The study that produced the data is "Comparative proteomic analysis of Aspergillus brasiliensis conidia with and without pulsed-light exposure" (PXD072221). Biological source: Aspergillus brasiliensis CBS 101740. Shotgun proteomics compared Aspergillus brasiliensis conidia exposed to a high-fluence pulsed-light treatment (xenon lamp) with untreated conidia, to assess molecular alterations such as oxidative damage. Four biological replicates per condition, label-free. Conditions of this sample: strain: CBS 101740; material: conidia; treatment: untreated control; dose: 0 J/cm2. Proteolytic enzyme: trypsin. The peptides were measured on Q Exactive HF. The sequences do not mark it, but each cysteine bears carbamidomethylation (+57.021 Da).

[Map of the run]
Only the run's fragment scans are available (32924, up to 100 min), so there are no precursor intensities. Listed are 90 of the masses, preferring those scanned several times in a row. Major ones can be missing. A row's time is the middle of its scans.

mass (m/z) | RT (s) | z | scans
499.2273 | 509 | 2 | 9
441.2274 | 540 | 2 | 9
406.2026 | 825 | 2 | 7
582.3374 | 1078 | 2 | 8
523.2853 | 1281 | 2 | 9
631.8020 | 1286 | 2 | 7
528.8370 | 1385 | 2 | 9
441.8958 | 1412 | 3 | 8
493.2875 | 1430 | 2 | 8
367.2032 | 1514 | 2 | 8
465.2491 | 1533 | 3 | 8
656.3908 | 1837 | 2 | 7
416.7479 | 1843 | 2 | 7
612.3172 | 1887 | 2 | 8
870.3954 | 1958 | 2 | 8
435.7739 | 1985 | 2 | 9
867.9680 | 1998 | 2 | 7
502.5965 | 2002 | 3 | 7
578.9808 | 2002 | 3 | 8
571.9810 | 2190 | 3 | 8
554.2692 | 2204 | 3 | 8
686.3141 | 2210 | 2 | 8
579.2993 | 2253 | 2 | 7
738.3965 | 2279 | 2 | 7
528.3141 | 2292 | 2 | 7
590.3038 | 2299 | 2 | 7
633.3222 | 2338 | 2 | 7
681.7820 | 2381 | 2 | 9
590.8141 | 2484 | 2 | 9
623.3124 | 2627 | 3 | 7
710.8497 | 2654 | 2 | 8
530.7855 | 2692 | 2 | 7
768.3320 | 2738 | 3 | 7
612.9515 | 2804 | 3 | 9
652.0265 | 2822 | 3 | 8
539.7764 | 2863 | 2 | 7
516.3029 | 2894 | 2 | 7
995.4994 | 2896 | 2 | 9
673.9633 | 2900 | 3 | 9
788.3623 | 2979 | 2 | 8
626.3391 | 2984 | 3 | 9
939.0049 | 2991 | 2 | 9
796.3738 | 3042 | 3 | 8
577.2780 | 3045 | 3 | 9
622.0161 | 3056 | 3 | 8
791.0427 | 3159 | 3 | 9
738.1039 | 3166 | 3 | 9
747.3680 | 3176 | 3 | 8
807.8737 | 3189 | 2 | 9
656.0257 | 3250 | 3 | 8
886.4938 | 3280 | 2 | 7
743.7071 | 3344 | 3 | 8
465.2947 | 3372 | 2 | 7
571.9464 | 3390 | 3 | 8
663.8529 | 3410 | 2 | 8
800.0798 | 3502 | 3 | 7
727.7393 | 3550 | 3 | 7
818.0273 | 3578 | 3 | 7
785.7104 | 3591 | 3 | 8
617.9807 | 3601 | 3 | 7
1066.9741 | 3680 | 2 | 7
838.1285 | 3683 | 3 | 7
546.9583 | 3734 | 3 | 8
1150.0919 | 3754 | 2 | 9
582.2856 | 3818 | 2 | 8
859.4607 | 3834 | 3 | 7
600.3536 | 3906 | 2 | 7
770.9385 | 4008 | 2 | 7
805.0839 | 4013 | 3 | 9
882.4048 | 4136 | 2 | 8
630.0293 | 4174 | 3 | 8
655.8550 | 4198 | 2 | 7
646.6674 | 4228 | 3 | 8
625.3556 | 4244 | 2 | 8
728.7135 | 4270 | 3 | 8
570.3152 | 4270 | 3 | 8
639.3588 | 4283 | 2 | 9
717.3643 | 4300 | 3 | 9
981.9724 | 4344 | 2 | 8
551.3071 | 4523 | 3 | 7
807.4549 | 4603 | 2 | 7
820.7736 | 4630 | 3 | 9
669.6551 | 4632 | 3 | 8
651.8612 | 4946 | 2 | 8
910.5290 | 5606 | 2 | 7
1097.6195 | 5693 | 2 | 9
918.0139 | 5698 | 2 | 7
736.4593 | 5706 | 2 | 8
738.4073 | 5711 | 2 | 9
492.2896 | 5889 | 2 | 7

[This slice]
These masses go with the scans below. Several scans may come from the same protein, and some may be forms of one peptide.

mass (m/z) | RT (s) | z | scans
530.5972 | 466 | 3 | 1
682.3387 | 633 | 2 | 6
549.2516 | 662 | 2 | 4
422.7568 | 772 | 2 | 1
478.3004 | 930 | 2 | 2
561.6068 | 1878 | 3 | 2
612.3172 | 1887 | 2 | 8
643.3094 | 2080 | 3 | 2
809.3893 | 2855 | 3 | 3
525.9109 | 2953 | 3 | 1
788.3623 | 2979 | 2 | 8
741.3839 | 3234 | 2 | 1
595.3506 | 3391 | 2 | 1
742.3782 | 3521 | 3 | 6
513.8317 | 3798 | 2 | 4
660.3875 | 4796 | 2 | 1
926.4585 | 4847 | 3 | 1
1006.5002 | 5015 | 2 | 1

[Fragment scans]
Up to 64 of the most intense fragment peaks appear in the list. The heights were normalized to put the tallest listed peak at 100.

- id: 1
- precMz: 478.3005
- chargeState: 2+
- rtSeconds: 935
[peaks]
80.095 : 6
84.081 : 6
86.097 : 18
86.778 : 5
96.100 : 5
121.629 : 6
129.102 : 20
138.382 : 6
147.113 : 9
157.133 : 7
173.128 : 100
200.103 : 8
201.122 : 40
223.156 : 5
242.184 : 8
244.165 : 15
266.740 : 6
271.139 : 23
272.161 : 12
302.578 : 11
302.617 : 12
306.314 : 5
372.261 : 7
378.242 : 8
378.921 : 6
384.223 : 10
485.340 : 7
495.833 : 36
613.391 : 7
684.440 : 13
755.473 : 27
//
Proposed peptide: SLAAQLKPK, firm
From: Oxidoreductase (ASPBRDRAFT_176417, A0A1L9UMG6)
Annotated peaks: {"immonium K-NH3": 84.081, "immonium L/I": 86.097, "y(1)-H2O": 129.102, "y(1)": 147.113, "a(2)": 173.128, "internal-AQ": 200.103, "b(2)": 201.122, "internal-LK": 242.184, "y(2)": 244.165, "internal-AAQ": 271.139, "b(3)": 272.161, "y(3)": 372.261, "y(7)++": 378.242, "internal-LAAQ": 384.223, "y(4)": 485.340, "y(6)": 684.440, "y(7)": 755.473}

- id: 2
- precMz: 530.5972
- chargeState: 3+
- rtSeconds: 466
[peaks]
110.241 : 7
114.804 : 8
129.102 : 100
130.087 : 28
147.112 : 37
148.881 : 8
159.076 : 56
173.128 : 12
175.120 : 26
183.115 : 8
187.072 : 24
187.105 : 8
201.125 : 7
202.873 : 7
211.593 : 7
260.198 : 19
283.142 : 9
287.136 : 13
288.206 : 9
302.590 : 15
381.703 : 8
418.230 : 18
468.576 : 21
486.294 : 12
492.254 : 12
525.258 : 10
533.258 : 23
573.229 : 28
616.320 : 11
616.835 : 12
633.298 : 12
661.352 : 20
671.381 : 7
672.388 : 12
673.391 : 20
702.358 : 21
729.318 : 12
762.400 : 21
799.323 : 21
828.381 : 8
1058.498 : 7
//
Proposed peptide: DAGDKAGNVTKDVGDK, good
From: Uncharacterized protein (ASPBRDRAFT_191808, A0A1L9UV60)
Annotated peaks: {"y(1)-H2O": 129.102, "y(1)-NH3": 130.087, "y(1)": 147.112, "a(2)": 159.076, "b(2)": 187.072, "y(7)++": 381.703, "y(4)": 418.230, "y(14)+++": 468.576, "y(15)+++": 492.254, "y(5)": 533.258, "y(6)": 661.352, "y(14)++": 702.358, "b(8)": 729.318, "y(7)": 762.400, "b(9)": 828.381}

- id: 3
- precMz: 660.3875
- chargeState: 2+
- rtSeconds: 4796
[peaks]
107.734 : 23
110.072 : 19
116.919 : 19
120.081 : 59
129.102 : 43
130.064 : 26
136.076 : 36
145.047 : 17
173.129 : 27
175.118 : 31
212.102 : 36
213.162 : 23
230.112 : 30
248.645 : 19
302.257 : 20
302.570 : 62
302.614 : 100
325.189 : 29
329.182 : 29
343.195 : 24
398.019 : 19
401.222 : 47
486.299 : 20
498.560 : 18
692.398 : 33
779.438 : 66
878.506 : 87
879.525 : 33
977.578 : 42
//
Proposed peptide: AASLVVSALSFVR, firm
From: Choline/carnitine acyltransferase domain-containing protein (ASPBRDRAFT_41383, A0A1L9UPP9)
Annotated peaks: {"immonium F": 120.081, "y(1)": 175.118, "b(3)-H2O": 212.102, "b(3)": 230.112, "b(4)-H2O": 325.189, "b(4)": 343.195, "y(6)": 692.398, "y(7)": 779.438, "y(8)": 878.506, "y(9)": 977.578}

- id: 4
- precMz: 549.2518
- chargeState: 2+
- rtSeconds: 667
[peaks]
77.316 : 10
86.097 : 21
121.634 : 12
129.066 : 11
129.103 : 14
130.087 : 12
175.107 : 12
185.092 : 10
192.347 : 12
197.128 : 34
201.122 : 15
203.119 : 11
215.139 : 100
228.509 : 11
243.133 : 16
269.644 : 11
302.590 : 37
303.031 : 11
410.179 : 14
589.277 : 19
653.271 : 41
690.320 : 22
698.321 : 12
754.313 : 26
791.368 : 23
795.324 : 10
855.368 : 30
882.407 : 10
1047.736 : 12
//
Proposed peptide: EITTGGM(ox)NMK, tentative; alternatively EITTGGMNM(ox)K, tentative
Same sequence; the site is what is uncertain.
From: Uncharacterized protein (ASPBRDRAFT_191808, A0A1L9UV60)
Annotated peaks under the best match: {"immonium L/I": 86.097, "y(1)-H2O": 129.103, "y(1)-NH3": 130.087, "a(2)": 215.139, "b(2)": 243.133, "y(6)-CH4SO": 589.277, "y(6)": 653.271, "y(7)-CH4SO": 690.320, "y(7)": 754.313, "y(8)-CH4SO": 791.368, "y(8)": 855.368}

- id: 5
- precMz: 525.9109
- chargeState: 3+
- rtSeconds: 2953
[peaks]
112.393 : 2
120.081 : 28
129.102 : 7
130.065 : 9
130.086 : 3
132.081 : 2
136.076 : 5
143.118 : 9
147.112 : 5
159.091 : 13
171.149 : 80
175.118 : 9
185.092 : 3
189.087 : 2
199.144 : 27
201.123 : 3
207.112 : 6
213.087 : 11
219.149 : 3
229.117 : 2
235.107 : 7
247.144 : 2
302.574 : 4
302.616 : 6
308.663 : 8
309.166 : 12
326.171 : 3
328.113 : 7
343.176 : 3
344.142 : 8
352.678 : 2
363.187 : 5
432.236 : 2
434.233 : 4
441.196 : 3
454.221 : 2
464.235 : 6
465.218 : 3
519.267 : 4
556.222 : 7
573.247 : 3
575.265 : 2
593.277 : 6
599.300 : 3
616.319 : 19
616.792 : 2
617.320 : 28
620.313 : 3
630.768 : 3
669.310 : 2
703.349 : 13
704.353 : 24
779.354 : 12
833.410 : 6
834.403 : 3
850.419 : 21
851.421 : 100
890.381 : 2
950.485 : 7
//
Proposed peptide: IDDPDLQWETSEK, good
From: Uncharacterized protein (ASPBRDRAFT_191808, A0A1L9UV60)
Annotated peaks: {"y(1)-H2O": 129.102, "y(1)-NH3": 130.086, "y(1)": 147.112, "immonium W": 159.091, "a(2)": 201.123, "b(2)": 229.117, "b(3)": 344.142, "y(3)": 363.187, "b(4)": 441.196, "y(4)": 464.235, "b(5)": 556.222, "y(5)-H2O": 575.265, "y(5)": 593.277, "y(10)++": 616.792, "b(6)": 669.310, "y(6)": 779.354, "y(7)-NH3": 890.381}

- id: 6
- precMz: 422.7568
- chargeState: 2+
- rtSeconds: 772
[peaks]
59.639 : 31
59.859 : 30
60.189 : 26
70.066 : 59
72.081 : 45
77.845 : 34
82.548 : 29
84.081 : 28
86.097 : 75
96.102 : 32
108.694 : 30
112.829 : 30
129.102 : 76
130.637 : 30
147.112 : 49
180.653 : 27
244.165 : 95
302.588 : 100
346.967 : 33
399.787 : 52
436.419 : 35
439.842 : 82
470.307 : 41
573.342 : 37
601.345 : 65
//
Proposed peptide: no reliable match

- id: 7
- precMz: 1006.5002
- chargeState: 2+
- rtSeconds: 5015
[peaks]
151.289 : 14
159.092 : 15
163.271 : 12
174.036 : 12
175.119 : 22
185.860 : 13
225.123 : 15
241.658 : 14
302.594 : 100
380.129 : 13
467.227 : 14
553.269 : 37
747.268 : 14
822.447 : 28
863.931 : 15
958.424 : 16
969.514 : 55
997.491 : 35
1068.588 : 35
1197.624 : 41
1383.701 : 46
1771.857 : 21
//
Proposed peptide: no reliable match

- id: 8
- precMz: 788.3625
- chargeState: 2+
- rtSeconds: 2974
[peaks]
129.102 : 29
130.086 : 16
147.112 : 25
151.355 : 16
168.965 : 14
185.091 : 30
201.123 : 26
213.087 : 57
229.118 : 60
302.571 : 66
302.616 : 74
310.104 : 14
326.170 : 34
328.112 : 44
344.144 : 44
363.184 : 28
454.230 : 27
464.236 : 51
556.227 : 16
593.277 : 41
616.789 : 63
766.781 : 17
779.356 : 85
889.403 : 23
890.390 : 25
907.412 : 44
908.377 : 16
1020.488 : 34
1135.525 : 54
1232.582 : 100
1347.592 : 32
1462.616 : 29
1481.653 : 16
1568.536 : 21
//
The same neutral mass as scan 5, in a different charge state and at about the same time. Shared peaks include scan 5's b(3), b(5), y(1), y(3), y(4), y(5), y(6) and y(10)++.
Proposed peptide: IDDPDLQWETSEK, firm
From: Uncharacterized protein (ASPBRDRAFT_191808, A0A1L9UV60)
Annotated peaks: {"y(1)-H2O": 129.102, "y(1)-NH3": 130.086, "y(1)": 147.112, "internal-DP-CO": 185.091, "a(2)": 201.123, "internal-DP": 213.087, "b(2)": 229.118, "internal-PDL": 326.170, "internal-DDP": 328.112, "b(3)": 344.144, "y(3)": 363.184, "internal-PDLQ": 454.230, "y(4)": 464.236, "b(5)": 556.227, "y(5)": 593.277, "y(10)++": 616.789, "y(6)": 779.356, "y(7)-H2O": 889.403, "y(7)-NH3": 890.390, "y(7)": 907.412, "y(8)": 1020.488, "y(9)": 1135.525, "y(10)": 1232.582, "y(11)": 1347.592, "y(12)": 1462.616}

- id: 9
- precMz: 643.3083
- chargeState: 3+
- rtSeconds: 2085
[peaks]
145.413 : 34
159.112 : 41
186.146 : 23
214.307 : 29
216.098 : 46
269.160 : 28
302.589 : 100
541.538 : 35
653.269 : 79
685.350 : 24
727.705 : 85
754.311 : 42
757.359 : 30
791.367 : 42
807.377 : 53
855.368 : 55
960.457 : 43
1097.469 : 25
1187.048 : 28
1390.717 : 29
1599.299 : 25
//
Proposed peptide: AGSVTDTAKEITTGGMNM(ox)K, tentative; alternatively AGSVTDTAKEITTGGM(ox)NMK, tentative
Same sequence; the site is what is uncertain.
From: Uncharacterized protein (ASPBRDRAFT_191808, A0A1L9UV60)
Annotated peaks under the best match: {"b(3)": 216.098, "y(6)": 653.269, "y(7)": 754.311, "y(8)-CH4SO": 791.367, "y(15)++": 807.377, "y(8)": 855.368, "b(10)": 960.457}

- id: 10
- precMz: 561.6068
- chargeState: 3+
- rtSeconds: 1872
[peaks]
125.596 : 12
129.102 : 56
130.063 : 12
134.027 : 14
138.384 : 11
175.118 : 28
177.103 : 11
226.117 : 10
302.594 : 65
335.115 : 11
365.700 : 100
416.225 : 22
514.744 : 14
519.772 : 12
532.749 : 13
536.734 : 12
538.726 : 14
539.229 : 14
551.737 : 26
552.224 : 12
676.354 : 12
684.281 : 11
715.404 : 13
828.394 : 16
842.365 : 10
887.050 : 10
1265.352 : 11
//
Proposed peptide: unassigned

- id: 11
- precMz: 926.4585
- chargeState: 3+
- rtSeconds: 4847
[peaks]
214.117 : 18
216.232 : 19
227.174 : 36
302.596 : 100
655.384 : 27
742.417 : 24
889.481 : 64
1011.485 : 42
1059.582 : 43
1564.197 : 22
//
Proposed peptide: NVSFGGEEVIGNGEEGAAGIFSGPGGVLR via the M+1 peak, tentative
From: Actin cytoskeleton-regulatory complex protein SLA1 (ASPBRDRAFT_126228, A0A1L9UIT7), if the peptide is right
Annotated peaks: {"b(2)": 214.117, "y(7)": 655.384, "y(8)": 742.417, "y(9)": 889.481, "y(11)": 1059.582}

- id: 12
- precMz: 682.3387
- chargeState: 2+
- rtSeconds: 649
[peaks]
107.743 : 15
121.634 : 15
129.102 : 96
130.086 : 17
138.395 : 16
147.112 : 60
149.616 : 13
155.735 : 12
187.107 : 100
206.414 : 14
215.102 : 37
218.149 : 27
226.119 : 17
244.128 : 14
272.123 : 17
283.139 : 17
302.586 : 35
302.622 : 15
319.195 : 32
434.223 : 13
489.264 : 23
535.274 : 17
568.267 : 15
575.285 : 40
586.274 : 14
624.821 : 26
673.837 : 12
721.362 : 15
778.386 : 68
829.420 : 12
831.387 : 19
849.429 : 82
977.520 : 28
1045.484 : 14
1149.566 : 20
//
Proposed peptide: DVGDKAGSVTDTAK, firm
From: Uncharacterized protein (ASPBRDRAFT_191808, A0A1L9UV60)
Annotated peaks: {"y(1)-H2O": 129.102, "y(1)-NH3": 130.086, "y(1)": 147.112, "a(2)": 187.107, "b(2)": 215.102, "y(2)": 218.149, "a(3)": 244.128, "b(3)": 272.123, "y(3)": 319.195, "y(4)": 434.223, "y(10)++": 489.264, "y(5)": 535.274, "b(6)-H2O": 568.267, "y(12)++": 575.285, "b(6)": 586.274, "y(13)++": 624.821, "y(7)": 721.362, "y(8)": 778.386, "y(9)": 849.429, "y(10)": 977.520, "b(11)": 1045.484, "y(12)": 1149.566}

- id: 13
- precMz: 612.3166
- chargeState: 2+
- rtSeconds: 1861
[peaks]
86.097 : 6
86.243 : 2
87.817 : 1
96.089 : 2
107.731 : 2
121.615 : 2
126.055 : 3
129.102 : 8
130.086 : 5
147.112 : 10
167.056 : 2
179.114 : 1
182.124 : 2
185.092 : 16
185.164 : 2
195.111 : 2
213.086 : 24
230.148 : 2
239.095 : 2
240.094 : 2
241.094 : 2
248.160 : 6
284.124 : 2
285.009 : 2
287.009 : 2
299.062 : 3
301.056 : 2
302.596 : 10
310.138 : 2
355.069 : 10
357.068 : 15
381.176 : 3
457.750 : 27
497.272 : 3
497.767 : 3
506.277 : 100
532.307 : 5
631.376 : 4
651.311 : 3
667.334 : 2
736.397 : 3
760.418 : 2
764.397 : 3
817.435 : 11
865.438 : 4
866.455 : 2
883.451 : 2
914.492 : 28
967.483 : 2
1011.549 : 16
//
Proposed peptide: PDPPGEVGNLTK, firm
From: Uncharacterized protein (ASPBRDRAFT_191808, A0A1L9UV60)
Annotated peaks: {"immonium L/I": 86.097, "y(1)-H2O": 129.102, "y(1)-NH3": 130.086, "y(1)": 147.112, "a(2)": 185.092, "internal-PP": 195.111, "b(2)": 213.086, "y(2)-H2O": 230.148, "y(2)": 248.160, "internal-PGE": 284.124, "b(3)": 310.138, "internal-PPGE": 381.176, "y(9)++": 457.750, "y(10)-H2O++": 497.272, "y(10)-NH3++": 497.767, "y(10)++": 506.277, "y(5)": 532.307, "y(6)": 631.376, "y(7)": 760.418, "y(8)": 817.435, "y(9)": 914.492, "y(10)": 1011.549}

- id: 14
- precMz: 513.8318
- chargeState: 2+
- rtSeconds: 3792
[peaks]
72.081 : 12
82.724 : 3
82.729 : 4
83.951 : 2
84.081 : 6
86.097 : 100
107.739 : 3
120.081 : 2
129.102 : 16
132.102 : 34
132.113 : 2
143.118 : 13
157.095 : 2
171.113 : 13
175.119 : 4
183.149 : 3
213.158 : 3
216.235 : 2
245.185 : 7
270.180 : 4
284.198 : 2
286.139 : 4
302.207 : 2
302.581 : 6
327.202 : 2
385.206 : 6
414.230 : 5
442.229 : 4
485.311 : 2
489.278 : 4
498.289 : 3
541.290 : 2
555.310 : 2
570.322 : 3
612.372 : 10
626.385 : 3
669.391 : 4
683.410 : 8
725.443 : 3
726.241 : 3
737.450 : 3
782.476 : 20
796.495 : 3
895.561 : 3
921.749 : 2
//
Proposed peptide: VKGEVVIGLL, firm
From: Uncharacterized protein (ASPBRDRAFT_191808, A0A1L9UV60)
Annotated peaks: {"immonium V": 72.081, "immonium K-NH3": 84.081, "immonium L/I": 86.097, "y(1)": 132.102, "internal-IG-CO": 143.118, "internal-IG": 171.113, "internal-VI": 213.158, "y(2)": 245.185, "internal-VIG": 270.180, "y(3)-H2O": 284.198, "internal-GEV": 286.139, "y(3)": 302.207, "internal-GEVV": 385.206, "b(4)": 414.230, "b(6)": 612.372, "b(8)": 782.476, "b(9)": 895.561}

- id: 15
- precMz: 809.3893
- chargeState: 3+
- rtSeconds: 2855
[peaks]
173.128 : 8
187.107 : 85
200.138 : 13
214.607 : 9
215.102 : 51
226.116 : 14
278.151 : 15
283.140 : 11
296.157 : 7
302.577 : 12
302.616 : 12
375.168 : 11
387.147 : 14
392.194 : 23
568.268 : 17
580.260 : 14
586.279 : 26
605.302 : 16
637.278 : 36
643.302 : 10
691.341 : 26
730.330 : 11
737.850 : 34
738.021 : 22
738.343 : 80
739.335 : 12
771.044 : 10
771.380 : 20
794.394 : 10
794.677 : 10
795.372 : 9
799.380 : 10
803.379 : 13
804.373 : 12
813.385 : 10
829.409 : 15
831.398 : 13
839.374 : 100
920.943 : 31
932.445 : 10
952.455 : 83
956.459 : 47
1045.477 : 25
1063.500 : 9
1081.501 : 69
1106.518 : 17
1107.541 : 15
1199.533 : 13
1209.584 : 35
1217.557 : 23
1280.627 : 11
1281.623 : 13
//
Against scan 12, this peptide measures about 1062.48 Da heavier. Recurring here: that scan's b(2), b(6) and b(11). Moved by the same mass, divided by the ion's charge: scan 12's y(1) to 1209.584 (y(11) here), y(2) to 1280.627 (y(12) here), y(12)++ to 1106.518 (y(22)++ here).
Proposed peptide: DVGDKAGSVTDTAKEITTGGMNMK, firm
From: Uncharacterized protein (ASPBRDRAFT_191808, A0A1L9UV60)
Annotated peaks: {"a(2)": 187.107, "internal-KA": 200.138, "b(2)": 215.102, "y(2)": 278.151, "y(3)-NH3": 375.168, "b(4)": 387.147, "y(3)": 392.194, "b(6)-H2O": 568.268, "y(5)": 580.260, "b(6)": 586.279, "y(11)++": 605.302, "y(6)": 637.278, "b(7)": 643.302, "y(13)++": 691.341, "b(8)": 730.330, "b(15)++": 737.850, "y(22)+++": 738.021, "y(23)+++": 771.044, "y(23)+++ isotope": 771.380, "b(16)++": 794.394, "y(15)++": 799.380, "precursor-H2O+++": 803.379, "b(9)": 829.409, "y(8)": 839.374, "y(18)++": 920.943, "y(9)": 952.455, "y(19)++": 956.459, "b(11)": 1045.477, "y(10)-H2O": 1063.500, "y(10)": 1081.501, "y(22)++": 1106.518, "b(13)-H2O": 1199.533, "y(11)": 1209.584, "b(13)": 1217.557, "y(12)": 1280.627, "y(12) isotope": 1281.623}

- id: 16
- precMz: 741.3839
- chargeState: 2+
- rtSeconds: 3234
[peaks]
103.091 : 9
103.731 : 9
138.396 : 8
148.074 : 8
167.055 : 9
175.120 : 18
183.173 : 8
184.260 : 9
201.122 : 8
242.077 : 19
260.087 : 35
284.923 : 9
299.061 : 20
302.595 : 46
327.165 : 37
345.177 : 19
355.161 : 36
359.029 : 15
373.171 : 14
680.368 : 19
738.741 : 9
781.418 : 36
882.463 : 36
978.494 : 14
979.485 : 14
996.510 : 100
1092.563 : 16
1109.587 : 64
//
Proposed peptide: GDSIINTTSTVAFR, firm
From: Oxidoreductase (ASPBRDRAFT_176417, A0A1L9UMG6)
Annotated peaks: {"y(1)": 175.120, "internal-SI": 201.122, "b(3)-H2O": 242.077, "b(3)": 260.087, "a(4)": 345.177, "b(4)-H2O": 355.161, "b(4)": 373.171, "y(6)": 680.368, "y(7)": 781.418, "y(8)": 882.463, "y(9)-H2O": 978.494, "y(9)-NH3": 979.485, "y(9)": 996.510, "y(10)-NH3": 1092.563, "y(10)": 1109.587}

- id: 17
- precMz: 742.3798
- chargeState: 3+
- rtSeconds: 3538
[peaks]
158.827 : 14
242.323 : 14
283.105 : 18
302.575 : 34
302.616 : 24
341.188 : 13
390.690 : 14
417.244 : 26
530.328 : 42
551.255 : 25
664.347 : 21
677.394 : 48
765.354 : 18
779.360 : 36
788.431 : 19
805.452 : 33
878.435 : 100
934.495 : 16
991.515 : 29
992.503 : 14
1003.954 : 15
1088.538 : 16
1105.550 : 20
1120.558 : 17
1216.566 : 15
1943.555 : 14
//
Proposed peptide: unidentified

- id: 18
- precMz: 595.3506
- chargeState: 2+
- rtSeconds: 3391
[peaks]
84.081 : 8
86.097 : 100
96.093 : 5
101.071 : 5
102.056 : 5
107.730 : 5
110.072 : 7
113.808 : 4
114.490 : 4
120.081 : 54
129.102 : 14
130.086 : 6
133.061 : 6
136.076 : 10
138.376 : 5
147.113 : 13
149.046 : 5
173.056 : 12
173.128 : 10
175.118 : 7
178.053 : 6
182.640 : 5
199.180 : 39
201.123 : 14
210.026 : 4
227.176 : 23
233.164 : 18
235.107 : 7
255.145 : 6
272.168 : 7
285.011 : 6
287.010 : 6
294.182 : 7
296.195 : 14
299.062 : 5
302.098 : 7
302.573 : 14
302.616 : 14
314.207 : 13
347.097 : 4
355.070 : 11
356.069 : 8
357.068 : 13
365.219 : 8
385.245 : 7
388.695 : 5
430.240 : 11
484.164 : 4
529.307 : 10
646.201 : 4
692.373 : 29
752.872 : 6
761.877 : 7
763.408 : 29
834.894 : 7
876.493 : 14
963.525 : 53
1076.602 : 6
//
Proposed peptide: ILSLAYVSAPR, firm
From: Probable endonuclease LCL3 (ASPBRDRAFT_124683, A0A1L9ULF2)
Annotated peaks: {"immonium L/I": 86.097, "immonium Y": 136.076, "internal-LS-CO": 173.128, "y(1)": 175.118, "a(2)": 199.180, "internal-LS": 201.123, "b(2)": 227.176, "internal-AY": 235.107, "y(2)-NH3": 255.145, "y(2)": 272.168, "b(3)-H2O": 296.195, "b(3)": 314.207, "internal-LSLA": 385.245, "y(4)": 430.240, "y(5)": 529.307, "y(6)": 692.373, "y(7)": 763.408, "y(8)": 876.493, "y(9)": 963.525, "y(10)": 1076.602}

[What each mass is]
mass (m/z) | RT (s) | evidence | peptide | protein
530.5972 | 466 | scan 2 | DAGDKAGNVTKDVGDK | Uncharacterized protein (A0A1L9UV60)
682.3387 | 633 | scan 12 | DVGDKAGSVTDTAK | Uncharacterized protein (A0A1L9UV60)
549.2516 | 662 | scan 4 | EITTGGM(ox)NMK (site uncertain) | Uncharacterized protein (A0A1L9UV60)
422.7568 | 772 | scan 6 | unknown | -
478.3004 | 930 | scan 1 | SLAAQLKPK | Oxidoreductase (A0A1L9UMG6)
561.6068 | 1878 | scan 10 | unknown | -
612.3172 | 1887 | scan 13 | PDPPGEVGNLTK | Uncharacterized protein (A0A1L9UV60)
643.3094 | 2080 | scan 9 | AGSVTDTAKEITTGGMNM(ox)K (site uncertain) | Uncharacterized protein (A0A1L9UV60)
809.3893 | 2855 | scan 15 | DVGDKAGSVTDTAKEITTGGMNMK | Uncharacterized protein (A0A1L9UV60)
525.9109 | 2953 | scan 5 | IDDPDLQWETSEK | Uncharacterized protein (A0A1L9UV60)
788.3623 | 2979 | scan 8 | IDDPDLQWETSEK | Uncharacterized protein (A0A1L9UV60)
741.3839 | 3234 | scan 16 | GDSIINTTSTVAFR | Oxidoreductase (A0A1L9UMG6)
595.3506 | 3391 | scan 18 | ILSLAYVSAPR | Probable endonuclease LCL3 (A0A1L9ULF2)
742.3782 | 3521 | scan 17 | unknown | -
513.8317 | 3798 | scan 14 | VKGEVVIGLL | Uncharacterized protein (A0A1L9UV60)
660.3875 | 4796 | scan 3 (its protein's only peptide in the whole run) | AASLVVSALSFVR | Choline/carnitine acyltransferase domain-containing protein (A0A1L9UPP9) (rests on one peptide)
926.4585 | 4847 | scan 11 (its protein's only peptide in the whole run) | NVSFGGEEVIGNGEEGAAGIFSGPGGVLR via the M+1 peak (uncertain) | Actin cytoskeleton-regulatory complex protein SLA1 (A0A1L9UIT7), if the peptide is right (rests on one peptide)
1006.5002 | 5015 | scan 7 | unknown | -

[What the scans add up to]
- Scans 1 and 16: 2 peptides of Oxidoreductase (ASPBRDRAFT_176417, A0A1L9UMG6). These scans cover residues 184-197 and 218-226 of its 297 residues.
- Scans 2, 4, 5, 8, 9, 12, 13, 14 and 15: 8 peptides of Uncharacterized protein (ASPBRDRAFT_191808, A0A1L9UV60). These scans cover residues 100-159 and 183-192 of its 192 residues.